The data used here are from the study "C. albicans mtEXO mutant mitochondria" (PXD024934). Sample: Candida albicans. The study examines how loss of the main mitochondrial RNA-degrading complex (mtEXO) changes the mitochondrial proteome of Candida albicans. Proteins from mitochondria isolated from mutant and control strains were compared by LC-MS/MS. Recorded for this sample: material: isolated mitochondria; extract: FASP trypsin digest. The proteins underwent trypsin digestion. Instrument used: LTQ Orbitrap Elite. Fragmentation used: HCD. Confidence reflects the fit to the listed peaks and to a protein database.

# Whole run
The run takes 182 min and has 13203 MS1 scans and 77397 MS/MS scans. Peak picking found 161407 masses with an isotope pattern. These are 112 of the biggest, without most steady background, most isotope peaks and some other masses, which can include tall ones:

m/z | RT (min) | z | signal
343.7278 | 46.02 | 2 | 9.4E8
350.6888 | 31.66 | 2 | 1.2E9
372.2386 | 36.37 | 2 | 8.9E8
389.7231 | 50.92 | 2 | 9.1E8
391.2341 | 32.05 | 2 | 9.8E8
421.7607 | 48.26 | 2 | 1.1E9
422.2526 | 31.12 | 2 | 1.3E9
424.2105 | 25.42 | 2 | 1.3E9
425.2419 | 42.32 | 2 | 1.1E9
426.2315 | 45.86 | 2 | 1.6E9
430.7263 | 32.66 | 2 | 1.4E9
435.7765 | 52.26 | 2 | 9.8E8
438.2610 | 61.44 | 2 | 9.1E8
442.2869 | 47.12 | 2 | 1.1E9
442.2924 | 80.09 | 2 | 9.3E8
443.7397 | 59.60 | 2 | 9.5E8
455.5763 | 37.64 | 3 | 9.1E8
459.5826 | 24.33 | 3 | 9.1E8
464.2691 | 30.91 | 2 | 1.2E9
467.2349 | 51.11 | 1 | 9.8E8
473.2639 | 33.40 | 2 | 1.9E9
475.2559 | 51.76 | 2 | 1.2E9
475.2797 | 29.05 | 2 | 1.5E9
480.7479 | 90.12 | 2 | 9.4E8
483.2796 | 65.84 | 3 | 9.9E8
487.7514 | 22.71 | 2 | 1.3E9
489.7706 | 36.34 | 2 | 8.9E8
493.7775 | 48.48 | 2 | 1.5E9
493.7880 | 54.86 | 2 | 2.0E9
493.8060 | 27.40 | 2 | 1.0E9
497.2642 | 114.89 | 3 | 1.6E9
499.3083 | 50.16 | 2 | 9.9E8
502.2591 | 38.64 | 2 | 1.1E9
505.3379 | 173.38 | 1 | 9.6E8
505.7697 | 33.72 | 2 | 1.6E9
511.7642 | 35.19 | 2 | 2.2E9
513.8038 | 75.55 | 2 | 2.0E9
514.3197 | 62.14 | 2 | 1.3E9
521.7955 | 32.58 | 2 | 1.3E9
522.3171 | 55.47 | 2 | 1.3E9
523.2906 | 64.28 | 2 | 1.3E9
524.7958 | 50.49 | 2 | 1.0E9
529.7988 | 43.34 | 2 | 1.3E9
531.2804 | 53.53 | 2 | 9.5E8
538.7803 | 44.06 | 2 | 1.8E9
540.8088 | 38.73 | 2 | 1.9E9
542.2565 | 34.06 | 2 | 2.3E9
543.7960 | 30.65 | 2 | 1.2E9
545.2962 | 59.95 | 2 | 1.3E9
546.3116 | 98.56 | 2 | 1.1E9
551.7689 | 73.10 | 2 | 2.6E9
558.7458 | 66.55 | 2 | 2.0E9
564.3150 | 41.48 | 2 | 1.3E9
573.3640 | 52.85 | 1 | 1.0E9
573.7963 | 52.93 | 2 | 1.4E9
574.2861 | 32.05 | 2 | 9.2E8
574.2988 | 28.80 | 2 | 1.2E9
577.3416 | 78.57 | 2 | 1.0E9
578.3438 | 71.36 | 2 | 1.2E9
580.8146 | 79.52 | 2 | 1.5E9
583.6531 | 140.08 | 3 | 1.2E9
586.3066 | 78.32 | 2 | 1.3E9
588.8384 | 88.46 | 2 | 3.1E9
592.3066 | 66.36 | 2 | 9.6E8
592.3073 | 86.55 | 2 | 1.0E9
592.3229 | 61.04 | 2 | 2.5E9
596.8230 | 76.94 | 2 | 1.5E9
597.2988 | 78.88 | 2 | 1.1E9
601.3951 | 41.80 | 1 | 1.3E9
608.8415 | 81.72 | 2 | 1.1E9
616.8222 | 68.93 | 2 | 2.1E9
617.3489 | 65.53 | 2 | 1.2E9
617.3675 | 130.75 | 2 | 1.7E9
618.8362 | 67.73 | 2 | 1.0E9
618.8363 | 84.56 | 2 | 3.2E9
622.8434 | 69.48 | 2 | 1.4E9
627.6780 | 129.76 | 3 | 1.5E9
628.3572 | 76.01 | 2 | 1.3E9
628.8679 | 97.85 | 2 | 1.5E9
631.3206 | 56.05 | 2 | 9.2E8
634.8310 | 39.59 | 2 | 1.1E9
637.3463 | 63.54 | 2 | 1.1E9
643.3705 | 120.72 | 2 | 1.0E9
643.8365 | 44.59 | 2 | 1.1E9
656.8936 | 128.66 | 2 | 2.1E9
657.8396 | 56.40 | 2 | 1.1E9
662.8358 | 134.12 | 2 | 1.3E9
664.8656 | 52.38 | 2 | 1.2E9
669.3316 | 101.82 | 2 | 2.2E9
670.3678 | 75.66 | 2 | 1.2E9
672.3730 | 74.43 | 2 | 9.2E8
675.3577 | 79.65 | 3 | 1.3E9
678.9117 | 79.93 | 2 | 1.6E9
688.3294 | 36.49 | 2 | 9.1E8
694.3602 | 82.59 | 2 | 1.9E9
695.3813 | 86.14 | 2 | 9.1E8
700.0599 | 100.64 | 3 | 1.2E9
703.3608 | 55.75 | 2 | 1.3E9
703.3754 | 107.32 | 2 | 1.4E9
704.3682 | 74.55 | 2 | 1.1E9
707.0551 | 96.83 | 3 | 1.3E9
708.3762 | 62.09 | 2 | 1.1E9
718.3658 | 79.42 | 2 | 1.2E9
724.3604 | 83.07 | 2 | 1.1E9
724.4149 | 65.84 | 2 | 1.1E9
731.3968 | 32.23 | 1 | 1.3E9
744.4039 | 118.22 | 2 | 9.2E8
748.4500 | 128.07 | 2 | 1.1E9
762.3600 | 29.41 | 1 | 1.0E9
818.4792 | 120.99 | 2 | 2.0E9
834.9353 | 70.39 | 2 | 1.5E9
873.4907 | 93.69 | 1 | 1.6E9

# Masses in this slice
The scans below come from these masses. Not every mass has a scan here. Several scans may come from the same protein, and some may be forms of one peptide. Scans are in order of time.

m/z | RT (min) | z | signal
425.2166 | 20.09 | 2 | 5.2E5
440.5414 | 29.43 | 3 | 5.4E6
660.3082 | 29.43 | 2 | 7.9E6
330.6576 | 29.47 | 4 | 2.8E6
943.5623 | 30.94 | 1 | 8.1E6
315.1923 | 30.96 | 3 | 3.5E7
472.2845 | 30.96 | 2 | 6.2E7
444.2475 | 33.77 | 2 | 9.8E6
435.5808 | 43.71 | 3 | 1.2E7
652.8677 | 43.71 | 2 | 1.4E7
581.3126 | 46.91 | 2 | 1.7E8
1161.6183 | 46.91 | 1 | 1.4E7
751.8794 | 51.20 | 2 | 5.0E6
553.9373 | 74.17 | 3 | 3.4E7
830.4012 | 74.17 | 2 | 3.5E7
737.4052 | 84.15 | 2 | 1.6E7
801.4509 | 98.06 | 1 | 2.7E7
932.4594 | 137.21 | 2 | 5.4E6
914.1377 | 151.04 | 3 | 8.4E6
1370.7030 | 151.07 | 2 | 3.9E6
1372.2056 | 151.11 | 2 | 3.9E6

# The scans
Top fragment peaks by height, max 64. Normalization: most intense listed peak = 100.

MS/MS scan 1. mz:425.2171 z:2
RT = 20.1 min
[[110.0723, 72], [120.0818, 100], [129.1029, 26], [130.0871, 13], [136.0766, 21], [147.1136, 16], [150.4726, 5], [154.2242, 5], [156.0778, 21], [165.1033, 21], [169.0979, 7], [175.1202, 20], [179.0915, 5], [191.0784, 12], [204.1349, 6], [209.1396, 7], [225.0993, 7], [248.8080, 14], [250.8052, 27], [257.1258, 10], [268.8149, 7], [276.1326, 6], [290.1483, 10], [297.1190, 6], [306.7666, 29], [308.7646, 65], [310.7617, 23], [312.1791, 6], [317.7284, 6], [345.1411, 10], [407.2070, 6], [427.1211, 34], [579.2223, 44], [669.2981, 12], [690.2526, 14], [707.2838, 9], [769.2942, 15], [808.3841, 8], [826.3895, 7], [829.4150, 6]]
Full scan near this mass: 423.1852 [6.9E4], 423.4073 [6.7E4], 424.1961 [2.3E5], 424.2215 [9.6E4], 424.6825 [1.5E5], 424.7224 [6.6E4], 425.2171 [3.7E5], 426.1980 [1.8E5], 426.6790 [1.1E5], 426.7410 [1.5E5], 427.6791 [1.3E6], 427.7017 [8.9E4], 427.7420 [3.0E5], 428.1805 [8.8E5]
Interpreted peaks: nothing assigned
Top hit: unknown

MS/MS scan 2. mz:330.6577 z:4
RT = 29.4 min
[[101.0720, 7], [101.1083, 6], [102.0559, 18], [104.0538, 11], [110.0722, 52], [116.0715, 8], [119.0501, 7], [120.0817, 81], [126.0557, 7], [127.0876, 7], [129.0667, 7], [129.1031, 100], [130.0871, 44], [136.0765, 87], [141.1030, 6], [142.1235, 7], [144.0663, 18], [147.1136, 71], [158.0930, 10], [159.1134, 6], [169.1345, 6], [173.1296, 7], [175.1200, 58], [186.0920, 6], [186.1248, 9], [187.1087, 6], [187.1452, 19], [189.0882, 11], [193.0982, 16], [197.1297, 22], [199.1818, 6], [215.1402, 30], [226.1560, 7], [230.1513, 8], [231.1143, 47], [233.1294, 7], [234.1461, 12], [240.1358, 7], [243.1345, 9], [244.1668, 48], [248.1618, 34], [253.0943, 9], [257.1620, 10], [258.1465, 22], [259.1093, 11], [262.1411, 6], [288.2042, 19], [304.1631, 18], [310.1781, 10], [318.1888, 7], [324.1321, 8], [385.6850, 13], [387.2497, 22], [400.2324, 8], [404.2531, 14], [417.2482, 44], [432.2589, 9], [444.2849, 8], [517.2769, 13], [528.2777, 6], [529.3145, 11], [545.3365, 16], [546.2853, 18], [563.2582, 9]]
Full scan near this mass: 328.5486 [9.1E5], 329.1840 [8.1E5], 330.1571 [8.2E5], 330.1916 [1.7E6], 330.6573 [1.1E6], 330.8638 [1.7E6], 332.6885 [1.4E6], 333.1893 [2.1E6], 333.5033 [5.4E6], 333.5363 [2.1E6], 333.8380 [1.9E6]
Interpreted peaks: 147.11 = y1 | 310.18 = y2 | 385.69 = y6^2+ | 129.10 = y1-18 | 130.09 = y1-17 | 189.09 = a2 | 324.13 = internal-HDA | 101.11 = K immonium | 110.07 = H immonium | 136.08 = Y immonium
Top hit: DTLGYHDAHYK - 60%; ETEGEIDEIER - 5%
Different peptides fit this precursor.

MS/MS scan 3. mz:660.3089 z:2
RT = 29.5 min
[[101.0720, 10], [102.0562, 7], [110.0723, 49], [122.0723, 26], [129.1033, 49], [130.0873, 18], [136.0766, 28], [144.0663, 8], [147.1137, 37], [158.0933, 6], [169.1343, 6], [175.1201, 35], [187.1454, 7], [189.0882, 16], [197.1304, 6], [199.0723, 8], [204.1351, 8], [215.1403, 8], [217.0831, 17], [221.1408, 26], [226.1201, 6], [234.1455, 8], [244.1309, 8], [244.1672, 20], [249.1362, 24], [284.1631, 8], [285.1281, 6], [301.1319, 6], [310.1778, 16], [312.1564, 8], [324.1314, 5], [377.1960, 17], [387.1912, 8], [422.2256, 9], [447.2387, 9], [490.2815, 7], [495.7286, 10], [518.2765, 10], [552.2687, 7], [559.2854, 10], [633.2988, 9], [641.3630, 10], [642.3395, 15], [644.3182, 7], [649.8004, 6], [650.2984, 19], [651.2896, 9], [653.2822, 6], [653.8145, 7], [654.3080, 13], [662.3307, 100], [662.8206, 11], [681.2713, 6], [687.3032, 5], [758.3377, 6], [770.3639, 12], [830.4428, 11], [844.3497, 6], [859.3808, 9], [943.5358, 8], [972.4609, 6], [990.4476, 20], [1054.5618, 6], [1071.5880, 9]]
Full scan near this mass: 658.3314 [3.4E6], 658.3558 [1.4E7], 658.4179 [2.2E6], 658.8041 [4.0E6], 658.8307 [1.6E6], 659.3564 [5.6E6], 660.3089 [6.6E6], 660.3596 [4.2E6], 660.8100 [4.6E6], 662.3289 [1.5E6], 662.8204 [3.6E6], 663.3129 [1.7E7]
Interpreted peaks: 147.11 = y1 | 310.18 = y2 | 447.24 = y3 | 518.28 = y4 | 633.30 = y5 | 770.36 = y6 | 990.45 = y8 | 495.73 = y8^2+ | 552.27 = y9^2+ | 217.08 = b2 | 387.19 = b4 | 129.10 = y1-18 | 130.09 = y1-17 | 199.07 = b2-18 | 312.16 = b3-18 | 189.09 = a2 | 324.13 = internal-HDA | 110.07 = H immonium | 136.08 = Y immonium
Top hit: DTLGYHDAHYK - 99%

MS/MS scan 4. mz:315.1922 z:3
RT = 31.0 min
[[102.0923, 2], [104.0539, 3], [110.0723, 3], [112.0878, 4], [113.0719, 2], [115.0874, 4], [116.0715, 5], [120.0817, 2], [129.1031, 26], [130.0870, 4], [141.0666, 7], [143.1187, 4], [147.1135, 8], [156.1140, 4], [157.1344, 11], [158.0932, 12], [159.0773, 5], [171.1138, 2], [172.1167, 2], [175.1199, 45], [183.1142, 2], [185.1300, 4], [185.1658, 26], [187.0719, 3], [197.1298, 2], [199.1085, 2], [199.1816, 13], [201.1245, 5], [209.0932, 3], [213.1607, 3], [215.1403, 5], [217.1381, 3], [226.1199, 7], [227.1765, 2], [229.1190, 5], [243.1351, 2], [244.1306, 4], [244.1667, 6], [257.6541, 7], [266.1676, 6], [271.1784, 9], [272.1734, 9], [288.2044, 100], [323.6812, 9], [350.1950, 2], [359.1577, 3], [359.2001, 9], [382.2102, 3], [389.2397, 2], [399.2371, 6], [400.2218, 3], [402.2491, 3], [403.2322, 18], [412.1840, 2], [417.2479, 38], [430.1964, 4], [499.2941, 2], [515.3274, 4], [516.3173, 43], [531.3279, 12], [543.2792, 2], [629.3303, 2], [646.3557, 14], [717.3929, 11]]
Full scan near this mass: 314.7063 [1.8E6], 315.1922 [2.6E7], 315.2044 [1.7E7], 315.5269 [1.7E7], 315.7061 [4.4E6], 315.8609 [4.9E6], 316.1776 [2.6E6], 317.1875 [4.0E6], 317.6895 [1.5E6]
Interpreted peaks: 175.12 = y1 | 288.20 = y2 | 403.23 = y3 | 531.33 = y4 | 266.17 = y4^2+ | 646.36 = y5 | 323.68 = y5^2+ | 717.39 = y6 | 359.20 = y6^2+ | 227.18 = b2 | 158.09 = y1-17 | 271.18 = y2-17 | 257.65 = y4-17^2+ | 629.33 = y5-17 | 350.20 = y6-18^2+ | 199.18 = a2 | 157.13 = internal-LA-28 | 159.08 = internal-AD-28 | 185.13 = internal-LA | 187.07 = internal-AD | 201.12 = internal-DI-28 | 229.12 = internal-DI | 244.13 = internal-DK | 359.16 = internal-DKD | 430.20 = internal-ADKD | 112.09 = R-17 immonium
Top hit: LLADKDIR - 99%

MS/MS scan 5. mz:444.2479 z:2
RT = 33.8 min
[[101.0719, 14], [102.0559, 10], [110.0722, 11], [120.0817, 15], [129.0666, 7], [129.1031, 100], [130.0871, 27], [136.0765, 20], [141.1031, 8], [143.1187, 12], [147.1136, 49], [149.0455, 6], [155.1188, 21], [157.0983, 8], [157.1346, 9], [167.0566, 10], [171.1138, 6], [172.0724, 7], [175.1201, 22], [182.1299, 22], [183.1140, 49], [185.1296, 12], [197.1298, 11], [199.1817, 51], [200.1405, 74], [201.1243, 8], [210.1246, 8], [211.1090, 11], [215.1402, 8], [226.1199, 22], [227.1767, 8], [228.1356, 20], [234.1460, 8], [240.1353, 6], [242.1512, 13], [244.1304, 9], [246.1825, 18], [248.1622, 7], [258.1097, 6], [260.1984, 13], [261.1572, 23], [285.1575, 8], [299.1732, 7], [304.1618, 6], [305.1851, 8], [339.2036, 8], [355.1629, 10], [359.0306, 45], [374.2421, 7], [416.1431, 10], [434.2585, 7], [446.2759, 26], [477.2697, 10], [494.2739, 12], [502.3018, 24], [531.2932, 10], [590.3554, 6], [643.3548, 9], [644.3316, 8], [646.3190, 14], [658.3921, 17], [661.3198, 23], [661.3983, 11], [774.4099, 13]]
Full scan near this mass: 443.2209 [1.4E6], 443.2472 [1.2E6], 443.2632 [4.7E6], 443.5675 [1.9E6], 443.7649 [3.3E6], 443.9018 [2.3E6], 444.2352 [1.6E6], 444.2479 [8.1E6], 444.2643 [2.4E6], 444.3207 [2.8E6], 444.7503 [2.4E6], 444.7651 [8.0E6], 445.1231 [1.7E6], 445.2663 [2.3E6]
Interpreted peaks: 147.11 = y1 | 246.18 = y2 | 661.32 = y6 | 774.41 = y7 | 227.18 = b2 | 129.10 = y1-18 | 130.09 = y1-17 | 199.18 = a2 | 102.06 = E immonium
Top hit: LLGNEDVK - 95%
Probably mixed in: QVGVGALNK [z=2] - 228.14 = b2 | 261.16 = y2 | 285.16 = b3 | 374.24 = y3 | 502.30 = y5 | 658.39 = y7

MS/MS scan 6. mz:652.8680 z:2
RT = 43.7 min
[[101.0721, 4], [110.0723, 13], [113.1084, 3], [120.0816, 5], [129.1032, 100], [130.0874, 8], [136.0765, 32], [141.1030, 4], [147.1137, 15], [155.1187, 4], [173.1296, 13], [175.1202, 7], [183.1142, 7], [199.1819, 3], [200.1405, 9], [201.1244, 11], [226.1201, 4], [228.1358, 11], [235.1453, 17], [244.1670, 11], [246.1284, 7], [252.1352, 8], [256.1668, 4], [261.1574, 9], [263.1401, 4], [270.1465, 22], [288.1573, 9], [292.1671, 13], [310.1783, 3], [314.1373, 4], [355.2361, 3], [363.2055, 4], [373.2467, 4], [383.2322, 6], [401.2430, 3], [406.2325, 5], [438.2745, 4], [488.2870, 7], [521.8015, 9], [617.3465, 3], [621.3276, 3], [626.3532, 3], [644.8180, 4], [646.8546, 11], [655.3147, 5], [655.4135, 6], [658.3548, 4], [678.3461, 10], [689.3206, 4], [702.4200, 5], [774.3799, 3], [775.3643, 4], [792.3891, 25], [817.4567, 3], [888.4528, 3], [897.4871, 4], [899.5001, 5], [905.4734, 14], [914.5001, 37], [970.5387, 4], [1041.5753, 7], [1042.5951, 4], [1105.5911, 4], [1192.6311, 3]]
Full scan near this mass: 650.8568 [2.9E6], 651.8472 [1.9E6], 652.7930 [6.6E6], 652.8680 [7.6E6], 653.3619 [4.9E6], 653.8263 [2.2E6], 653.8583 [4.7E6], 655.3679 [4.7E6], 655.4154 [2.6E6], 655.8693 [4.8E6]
Interpreted peaks: 147.11 = y1 | 261.16 = y2 | 702.42 = y7 | 914.50 = y9 | 1042.60 = y10 | 521.80 = y10^2+ | 263.14 = b2 | 488.29 = b4 | 817.46 = b7 | 129.10 = y1-18 | 130.09 = y1-17 | 235.15 = a2 | 228.14 = internal-IGG | 314.14 = internal-PDT | 136.08 = Y immonium
Top hit: VYKPDTIGGLNK - 99%
Probably mixed in: LSSLINGSQGTTK [z=2] - 201.12 = b2 | 288.16 = b3 | 401.24 = b4 | 406.23 = y4 | 621.33 = y6 | 678.35 = y7 | 792.39 = y8 | 905.47 = y9 | 1105.59 = y11 | 1192.63 = y12

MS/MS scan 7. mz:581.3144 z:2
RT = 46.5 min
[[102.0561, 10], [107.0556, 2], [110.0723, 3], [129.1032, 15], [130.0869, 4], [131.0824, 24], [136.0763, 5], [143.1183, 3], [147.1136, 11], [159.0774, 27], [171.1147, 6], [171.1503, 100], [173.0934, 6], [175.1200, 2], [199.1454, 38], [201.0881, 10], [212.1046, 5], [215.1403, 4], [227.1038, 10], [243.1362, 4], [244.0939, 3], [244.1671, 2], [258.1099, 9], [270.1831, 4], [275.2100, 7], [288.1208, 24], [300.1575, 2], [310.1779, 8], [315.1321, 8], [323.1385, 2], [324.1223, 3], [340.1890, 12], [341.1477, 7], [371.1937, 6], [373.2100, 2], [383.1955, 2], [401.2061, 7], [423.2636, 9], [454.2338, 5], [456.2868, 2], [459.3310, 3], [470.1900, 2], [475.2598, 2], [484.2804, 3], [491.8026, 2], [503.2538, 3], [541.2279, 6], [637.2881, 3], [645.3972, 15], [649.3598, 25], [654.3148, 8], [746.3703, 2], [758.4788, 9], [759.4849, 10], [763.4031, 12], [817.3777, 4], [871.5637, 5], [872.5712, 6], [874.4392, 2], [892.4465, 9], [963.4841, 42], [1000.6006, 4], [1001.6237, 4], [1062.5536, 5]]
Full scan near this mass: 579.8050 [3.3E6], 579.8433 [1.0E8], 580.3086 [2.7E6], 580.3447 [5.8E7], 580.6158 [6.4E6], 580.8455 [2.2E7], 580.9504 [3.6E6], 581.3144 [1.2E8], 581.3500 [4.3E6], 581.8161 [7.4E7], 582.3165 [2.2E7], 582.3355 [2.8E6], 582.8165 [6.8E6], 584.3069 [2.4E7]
Interpreted peaks: 147.11 = y1 | 310.18 = y2 | 423.26 = y3 | 649.36 = y5 | 763.40 = y6 | 892.45 = y7 | 963.48 = y8 | 1062.55 = y9 | 199.15 = b2 | 270.18 = b3 | 129.10 = y1-18 | 130.09 = y1-17 | 746.37 = y6-17 | 874.44 = y7-18 | 171.15 = a2 | 143.12 = internal-VA-28 | 171.11 = internal-VA | 173.09 = internal-AE-28 | 201.09 = internal-AE | 212.10 = internal-NP | 215.14 = internal-EL-28 | 227.10 = internal-PE | 243.14 = internal-EL | 244.09 = internal-EN | 300.16 = internal-VAE | 315.13 = internal-AEN | 323.14 = internal-ENP-18 | 340.19 = internal-PEL | 341.15 = internal-ENP | 454.23 = internal-NPEL | 470.19 = internal-ENPE | 503.25 = internal-PELY | 102.06 = E immonium | 136.08 = Y immonium
Top hit: VVAENPELYK - 99%

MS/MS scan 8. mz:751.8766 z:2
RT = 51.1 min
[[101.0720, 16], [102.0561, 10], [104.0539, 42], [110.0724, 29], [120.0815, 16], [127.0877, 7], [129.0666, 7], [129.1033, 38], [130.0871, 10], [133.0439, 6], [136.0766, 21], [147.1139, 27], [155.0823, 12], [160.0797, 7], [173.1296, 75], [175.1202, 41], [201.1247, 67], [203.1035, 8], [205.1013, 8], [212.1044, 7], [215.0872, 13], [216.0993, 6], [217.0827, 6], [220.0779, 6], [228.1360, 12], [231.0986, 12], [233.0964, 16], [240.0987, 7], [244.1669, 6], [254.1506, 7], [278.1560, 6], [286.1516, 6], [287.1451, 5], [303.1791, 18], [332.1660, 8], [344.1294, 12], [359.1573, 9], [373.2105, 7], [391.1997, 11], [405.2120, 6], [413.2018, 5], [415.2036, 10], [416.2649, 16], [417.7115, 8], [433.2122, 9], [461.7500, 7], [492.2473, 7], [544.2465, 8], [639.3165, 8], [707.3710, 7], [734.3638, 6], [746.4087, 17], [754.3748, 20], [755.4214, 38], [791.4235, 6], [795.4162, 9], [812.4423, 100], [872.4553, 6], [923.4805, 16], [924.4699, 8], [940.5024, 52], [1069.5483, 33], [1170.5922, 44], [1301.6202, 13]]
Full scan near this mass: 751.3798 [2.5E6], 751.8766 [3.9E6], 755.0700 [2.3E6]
Interpreted peaks: 175.12 = y1 | 303.18 = y2 | 416.26 = y3 | 755.42 = y6 | 812.44 = y7 | 940.50 = y8 | 1069.55 = y9 | 1170.59 = y10 | 201.12 = b2 | 332.17 = b3 | 433.21 = b4 | 286.15 = y2-17 | 795.42 = y7-17 | 923.48 = y8-17 | 415.20 = b4-18 | 544.25 = b5-18 | 173.13 = a2 | 127.09 = internal-GP-28 | 155.08 = internal-GP | 203.10 = internal-TE-28 | 205.10 = internal-MT-28 | 212.10 = internal-PN | 215.09 = internal-MT-18 | 231.10 = internal-TE | 233.10 = internal-MT | 359.16 = internal-TEQ | 101.07 = Q immonium | 102.06 = E immonium | 104.05 = M immonium
Top hit: SLMTEQGPNQIQR with an M+1 precursor - 99%

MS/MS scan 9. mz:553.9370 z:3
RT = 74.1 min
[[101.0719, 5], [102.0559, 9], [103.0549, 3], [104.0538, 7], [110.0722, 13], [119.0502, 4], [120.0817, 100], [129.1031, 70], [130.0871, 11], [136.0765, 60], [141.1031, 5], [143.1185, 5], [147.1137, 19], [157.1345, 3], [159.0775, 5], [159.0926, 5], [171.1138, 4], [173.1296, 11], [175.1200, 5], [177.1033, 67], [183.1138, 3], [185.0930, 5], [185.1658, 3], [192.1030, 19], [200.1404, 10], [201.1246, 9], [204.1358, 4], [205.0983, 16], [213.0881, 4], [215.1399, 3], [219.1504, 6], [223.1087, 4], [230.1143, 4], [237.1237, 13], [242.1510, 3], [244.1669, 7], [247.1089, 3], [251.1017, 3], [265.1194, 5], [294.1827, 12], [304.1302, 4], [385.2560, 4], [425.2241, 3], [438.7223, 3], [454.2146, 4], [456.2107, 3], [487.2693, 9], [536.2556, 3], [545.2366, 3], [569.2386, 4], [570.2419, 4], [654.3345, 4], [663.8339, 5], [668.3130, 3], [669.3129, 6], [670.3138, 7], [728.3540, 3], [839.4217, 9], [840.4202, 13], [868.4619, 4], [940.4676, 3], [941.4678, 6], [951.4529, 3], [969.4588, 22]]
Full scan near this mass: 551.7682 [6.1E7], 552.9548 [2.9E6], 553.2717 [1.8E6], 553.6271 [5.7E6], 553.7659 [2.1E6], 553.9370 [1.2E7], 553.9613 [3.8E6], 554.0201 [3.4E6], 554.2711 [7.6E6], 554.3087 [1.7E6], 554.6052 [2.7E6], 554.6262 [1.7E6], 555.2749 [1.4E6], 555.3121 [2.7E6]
Interpreted peaks: 147.11 = y1 | 294.18 = y2 | 425.22 = y3 | 654.33 = y5 | 969.46 = y8 | 663.83 = y12^2+ | 728.35 = y13^2+ | 205.10 = b2 | 129.10 = y1-18 | 130.09 = y1-17 | 536.26 = y4-17 | 951.45 = y8-18 | 545.24 = b6-18 | 177.10 = a2 | 159.08 = internal-TG | 185.09 = internal-PS | 200.14 = internal-AK | 230.11 = internal-TQ | 101.07 = Q immonium | 102.06 = E immonium | 104.05 = M immonium | 120.08 = F immonium
Top hit: GFETGAKPSMTQMFK - 99%

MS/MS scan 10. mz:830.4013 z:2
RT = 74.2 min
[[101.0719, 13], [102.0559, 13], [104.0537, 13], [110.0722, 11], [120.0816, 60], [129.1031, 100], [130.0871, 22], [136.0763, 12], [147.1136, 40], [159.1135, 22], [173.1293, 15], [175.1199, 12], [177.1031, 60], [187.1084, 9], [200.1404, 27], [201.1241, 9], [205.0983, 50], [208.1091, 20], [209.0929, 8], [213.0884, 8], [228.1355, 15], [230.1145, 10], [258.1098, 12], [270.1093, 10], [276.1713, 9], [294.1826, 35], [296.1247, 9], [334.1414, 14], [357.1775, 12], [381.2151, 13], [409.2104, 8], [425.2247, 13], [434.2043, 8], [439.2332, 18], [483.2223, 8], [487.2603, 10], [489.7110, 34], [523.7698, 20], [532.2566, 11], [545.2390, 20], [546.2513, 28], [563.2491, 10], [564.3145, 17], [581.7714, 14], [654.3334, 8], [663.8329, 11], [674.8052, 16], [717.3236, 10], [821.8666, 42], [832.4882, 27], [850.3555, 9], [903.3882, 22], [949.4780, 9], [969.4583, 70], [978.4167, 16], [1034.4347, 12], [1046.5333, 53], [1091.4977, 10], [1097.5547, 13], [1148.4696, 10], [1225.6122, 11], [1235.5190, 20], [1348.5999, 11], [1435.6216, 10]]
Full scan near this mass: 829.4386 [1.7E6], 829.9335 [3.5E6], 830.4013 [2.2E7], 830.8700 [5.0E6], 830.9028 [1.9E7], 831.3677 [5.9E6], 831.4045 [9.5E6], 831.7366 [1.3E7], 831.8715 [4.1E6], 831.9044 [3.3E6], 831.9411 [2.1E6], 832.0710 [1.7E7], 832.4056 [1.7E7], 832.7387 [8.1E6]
Same neutral mass as scan 9, in a different charge state and at about the same time. The peaks in common include that scan's b2, y1, y2, y3, y5, y8 and y12^2+.
Interpreted peaks: 147.11 = y1 | 294.18 = y2 | 425.22 = y3 | 654.33 = y5 | 969.46 = y8 | 1097.55 = y9 | 1225.61 = y11 | 663.83 = y12^2+ | 205.10 = b2 | 334.14 = b3 | 563.25 = b6 | 129.10 = y1-18 | 130.09 = y1-17 | 276.17 = y2-18 | 545.24 = b6-18 | 1348.60 = b13-18 | 674.81 = b13-18^2+ | 177.10 = a2 | 230.11 = internal-TGA | 101.07 = Q immonium | 102.06 = E immonium | 104.05 = M immonium | 120.08 = F immonium
Top hit: GFETGAKPSMTQMFK - 99%

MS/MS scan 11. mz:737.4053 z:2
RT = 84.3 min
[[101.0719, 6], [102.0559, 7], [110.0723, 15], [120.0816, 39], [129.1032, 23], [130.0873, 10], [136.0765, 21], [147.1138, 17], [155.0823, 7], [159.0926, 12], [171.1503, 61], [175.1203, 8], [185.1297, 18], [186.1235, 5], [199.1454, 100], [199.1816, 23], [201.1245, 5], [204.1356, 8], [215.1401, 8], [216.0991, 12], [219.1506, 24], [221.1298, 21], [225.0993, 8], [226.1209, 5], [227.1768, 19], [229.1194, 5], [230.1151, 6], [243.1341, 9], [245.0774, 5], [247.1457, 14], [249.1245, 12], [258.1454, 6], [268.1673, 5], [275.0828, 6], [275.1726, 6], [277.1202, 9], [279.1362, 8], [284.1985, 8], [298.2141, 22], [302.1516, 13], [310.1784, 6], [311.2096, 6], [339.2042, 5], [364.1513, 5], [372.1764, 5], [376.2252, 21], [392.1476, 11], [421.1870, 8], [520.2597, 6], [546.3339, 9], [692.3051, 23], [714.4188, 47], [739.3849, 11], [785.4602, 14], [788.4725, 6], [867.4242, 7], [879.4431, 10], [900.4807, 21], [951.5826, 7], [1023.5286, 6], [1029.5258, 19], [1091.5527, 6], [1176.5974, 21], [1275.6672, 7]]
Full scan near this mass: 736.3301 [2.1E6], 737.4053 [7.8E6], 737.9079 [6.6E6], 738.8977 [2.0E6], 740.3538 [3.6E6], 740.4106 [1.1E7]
Interpreted peaks: 147.11 = y1 | 204.14 = y2 | 275.17 = y3 | 376.23 = y4 | 546.33 = y6 | 714.42 = y8 | 785.46 = y9 | 900.48 = y10 | 1029.53 = y11 | 1176.60 = y12 | 1275.67 = y13 | 199.15 = b2 | 298.21 = b3 | 129.10 = y1-18 | 130.09 = y1-17 | 186.12 = y2-18 | 258.15 = y3-17 | 171.15 = a2 | 215.14 = internal-IT | 219.15 = internal-VF-28 | 226.12 = internal-PAG | 230.12 = internal-TAG | 245.08 = internal-ED | 247.15 = internal-VF | 249.12 = internal-FE-28 | 277.12 = internal-FE | 339.20 = internal-PAGI | 392.15 = internal-FED | 102.06 = E immonium | 120.08 = F immonium
Top hit: VVVFEDAPAGITAGK - 99%

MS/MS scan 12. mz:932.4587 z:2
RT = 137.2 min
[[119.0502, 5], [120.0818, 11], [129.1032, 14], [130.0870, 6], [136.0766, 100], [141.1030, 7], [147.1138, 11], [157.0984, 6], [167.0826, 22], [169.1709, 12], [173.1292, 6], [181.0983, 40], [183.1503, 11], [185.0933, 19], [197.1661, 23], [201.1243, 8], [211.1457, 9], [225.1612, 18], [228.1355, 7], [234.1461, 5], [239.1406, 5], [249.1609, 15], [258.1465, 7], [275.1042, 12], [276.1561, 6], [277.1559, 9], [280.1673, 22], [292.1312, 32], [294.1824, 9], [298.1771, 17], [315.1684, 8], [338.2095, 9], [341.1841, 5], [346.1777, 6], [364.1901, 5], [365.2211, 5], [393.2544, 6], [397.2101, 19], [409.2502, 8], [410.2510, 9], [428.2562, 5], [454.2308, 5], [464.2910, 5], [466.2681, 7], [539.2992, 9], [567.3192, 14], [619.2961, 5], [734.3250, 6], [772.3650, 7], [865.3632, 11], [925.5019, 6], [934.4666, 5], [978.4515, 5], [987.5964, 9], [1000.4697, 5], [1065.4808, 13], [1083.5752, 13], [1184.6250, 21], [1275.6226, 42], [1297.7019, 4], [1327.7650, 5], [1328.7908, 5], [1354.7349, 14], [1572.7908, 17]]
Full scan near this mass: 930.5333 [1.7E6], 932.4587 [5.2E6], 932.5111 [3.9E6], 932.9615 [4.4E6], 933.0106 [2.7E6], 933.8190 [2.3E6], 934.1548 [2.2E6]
Interpreted peaks: 147.11 = y1 | 276.16 = y2 | 619.30 = y5 | 734.33 = y6 | 865.36 = y7 | 978.45 = y8 | 1065.48 = y9 | 1275.62 = y11 | 1572.79 = y14 | 292.13 = b2 | 129.10 = y1-18 | 130.09 = y1-17 | 258.15 = y2-18 | 275.10 = b2-17 | 280.17 = internal-PSL-18 | 298.18 = internal-PSL | 136.08 = Y immonium
Top hit: YQPSLPISIMDDIDEK - 99%

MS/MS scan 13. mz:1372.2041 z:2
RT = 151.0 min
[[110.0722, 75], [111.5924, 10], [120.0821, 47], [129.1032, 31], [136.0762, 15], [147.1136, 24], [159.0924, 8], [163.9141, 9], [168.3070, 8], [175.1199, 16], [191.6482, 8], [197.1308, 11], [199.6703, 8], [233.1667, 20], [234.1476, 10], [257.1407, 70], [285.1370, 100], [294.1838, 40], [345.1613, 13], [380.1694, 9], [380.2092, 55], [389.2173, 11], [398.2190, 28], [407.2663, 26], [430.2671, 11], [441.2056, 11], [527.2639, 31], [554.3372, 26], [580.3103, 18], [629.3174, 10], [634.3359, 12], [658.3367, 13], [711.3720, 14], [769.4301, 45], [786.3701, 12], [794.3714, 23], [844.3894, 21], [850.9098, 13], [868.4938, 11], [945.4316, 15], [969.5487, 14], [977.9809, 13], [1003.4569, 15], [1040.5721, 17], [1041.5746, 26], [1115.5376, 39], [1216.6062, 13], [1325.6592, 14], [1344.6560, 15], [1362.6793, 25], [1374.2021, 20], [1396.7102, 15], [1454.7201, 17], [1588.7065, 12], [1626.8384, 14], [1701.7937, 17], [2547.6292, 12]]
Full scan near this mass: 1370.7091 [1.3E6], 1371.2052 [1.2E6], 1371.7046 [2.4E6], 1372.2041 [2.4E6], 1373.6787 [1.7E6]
Interpreted peaks: 147.11 = y1 | 294.18 = y2 | 407.27 = y3 | 554.34 = y4 | 769.43 = y7 | 868.49 = y8 | 969.55 = y9 | 1040.57 = y10 | 1626.84 = y15 | 285.14 = b2 | 398.22 = b3 | 527.26 = b4 | 844.39 = b7 | 945.43 = b8 | 1115.54 = b10 | 1216.61 = b11 | 1344.66 = b12 | 1588.71 = b14 | 1701.79 = b15 | 129.10 = y1-18 | 380.21 = b3-18 | 977.98 = b18-18^2+ | 257.14 = a2 | 1362.68 = prec-17^2+ | 389.22 = internal-GAFL | 110.07 = H immonium | 120.08 = F immonium | 1041.57 = y10 isotope
Top hit: HFLETTDTGLTQN(+0.98)EIATVSGAFLFK with an M+2 precursor - 60%; HFLETTDTGLTQNEIATVSGAFLFK with an M+3 precursor - 25%
The extra dalton could be deamidation or an isotope peak.

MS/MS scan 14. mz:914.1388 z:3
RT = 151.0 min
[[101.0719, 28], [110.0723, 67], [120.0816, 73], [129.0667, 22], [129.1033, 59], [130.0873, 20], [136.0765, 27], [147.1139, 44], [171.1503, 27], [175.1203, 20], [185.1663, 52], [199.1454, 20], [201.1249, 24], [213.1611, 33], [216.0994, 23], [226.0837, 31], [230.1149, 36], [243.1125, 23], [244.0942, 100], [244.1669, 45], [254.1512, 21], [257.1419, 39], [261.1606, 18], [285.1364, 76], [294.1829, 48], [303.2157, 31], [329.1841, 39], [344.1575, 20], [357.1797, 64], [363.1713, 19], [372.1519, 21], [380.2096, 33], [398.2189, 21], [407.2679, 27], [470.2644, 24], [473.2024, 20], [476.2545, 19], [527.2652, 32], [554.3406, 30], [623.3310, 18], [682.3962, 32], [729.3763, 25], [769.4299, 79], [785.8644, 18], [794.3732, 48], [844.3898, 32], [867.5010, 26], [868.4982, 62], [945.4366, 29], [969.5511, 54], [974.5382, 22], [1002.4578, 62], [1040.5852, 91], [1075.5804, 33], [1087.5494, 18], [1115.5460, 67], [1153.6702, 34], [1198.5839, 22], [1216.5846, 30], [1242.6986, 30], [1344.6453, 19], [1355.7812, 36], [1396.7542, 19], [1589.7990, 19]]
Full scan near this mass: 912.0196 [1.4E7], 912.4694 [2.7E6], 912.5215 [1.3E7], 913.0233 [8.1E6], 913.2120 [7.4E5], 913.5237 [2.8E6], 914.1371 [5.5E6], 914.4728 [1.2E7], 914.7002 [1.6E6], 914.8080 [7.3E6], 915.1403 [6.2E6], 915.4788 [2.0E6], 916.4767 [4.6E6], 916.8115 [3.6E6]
Interpreted peaks: 147.11 = y1 | 294.18 = y2 | 407.27 = y3 | 554.34 = y4 | 682.40 = y6 | 769.43 = y7 | 868.50 = y8 | 969.55 = y9 | 1040.59 = y10 | 1153.67 = y11 | 1396.75 = y13 | 285.14 = b2 | 398.22 = b3 | 527.27 = b4 | 844.39 = b7 | 945.44 = b8 | 1002.46 = b9 | 1115.55 = b10 | 1216.58 = b11 | 1344.65 = b12 | 794.37 = b14^2+ | 129.10 = y1-18 | 130.09 = y1-17 | 380.21 = b3-18 | 1198.58 = b11-18 | 785.86 = b14-17^2+ | 257.14 = a2 | 1087.55 = a10 | 129.07 = internal-GA | 201.12 = internal-TV | 216.10 = internal-SGA | 226.08 = internal-NE-18 | 230.11 = internal-TQ | 243.11 = internal-QN | 244.09 = internal-NE | 261.16 = internal-FL | 344.16 = internal-TQN | 357.18 = internal-NEI | 363.17 = internal-SGAF | 372.15 = internal-QNE | 473.20 = internal-TQNE | 101.07 = Q immonium | 110.07 = H immonium | 120.08 = F immonium
Top hit: HFLETTDTGLTQNEIATVSGAFLFK - 99%

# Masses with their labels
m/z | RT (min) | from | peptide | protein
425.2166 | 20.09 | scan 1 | unknown | -
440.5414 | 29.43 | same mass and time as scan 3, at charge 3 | DTLGYHDAHYK | RHR2
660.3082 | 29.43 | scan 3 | DTLGYHDAHYK | RHR2
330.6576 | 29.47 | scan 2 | DTLGYHDAHYK (uncertain) | RHR2, if the peptide is right
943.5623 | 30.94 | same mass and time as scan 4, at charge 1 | LLADKDIR | Uncharacterized protein (A0A1D8PKZ4)
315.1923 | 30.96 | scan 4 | LLADKDIR | Uncharacterized protein (A0A1D8PKZ4)
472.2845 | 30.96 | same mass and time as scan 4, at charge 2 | LLADKDIR | Uncharacterized protein (A0A1D8PKZ4)
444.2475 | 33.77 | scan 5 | LLGNEDVK | Dilute domain-containing protein (A0A1D8PDE5)
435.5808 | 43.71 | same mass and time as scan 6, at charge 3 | VYKPDTIGGLNK | Dilute domain-containing protein (A0A1D8PDE5)
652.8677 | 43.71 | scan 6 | VYKPDTIGGLNK | Dilute domain-containing protein (A0A1D8PDE5)
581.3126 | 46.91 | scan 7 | VVAENPELYK | Uncharacterized protein (A0A1D8PKZ4)
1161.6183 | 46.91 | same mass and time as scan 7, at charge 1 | VVAENPELYK | Uncharacterized protein (A0A1D8PKZ4)
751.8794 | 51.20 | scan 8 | SLMTEQGPNQIQR with an M+1 precursor | Dilute domain-containing protein (A0A1D8PDE5)
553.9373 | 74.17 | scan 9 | GFETGAKPSMTQMFK | Uncharacterized protein (A0A1D8PKZ4)
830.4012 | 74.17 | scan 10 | GFETGAKPSMTQMFK | Uncharacterized protein (A0A1D8PKZ4)
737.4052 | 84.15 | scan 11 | VVVFEDAPAGITAGK | RHR2
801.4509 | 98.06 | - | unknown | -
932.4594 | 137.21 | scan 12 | YQPSLPISIMDDIDEK | Dilute domain-containing protein (A0A1D8PDE5)
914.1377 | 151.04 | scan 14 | HFLETTDTGLTQNEIATVSGAFLFK | Uncharacterized protein (A0A1D8PKZ4)
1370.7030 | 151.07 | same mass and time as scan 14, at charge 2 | HFLETTDTGLTQNEIATVSGAFLFK | Uncharacterized protein (A0A1D8PKZ4)
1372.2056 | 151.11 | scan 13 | HFLETTDTGLTQN(+0.98)EIATVSGAFLFK with an M+2 precursor (uncertain) | Uncharacterized protein (A0A1D8PKZ4)

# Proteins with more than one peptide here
- Scans 3 and 11: 2 peptides of Glycerol-1-phosphatase (RHR2, Q5A7M9). These scans cover residues 165-190 of its 254 residues. Scan 2 may belong here too.
- Scans 4, 7, 9, 10, 13 and 14: 4 peptides of Uncharacterized protein (CAALFM_C400230WA, A0A1D8PKZ4). These scans cover residues 121-130, 143-165 and 173-197 of its 202 residues.
- Scans 5, 6, 8 and 12: 4 peptides of Dilute domain-containing protein (CAALFM_C104860WA, A0A1D8PDE5). These scans cover residues 562-581, 680-692 and 747-762 of its 856 residues.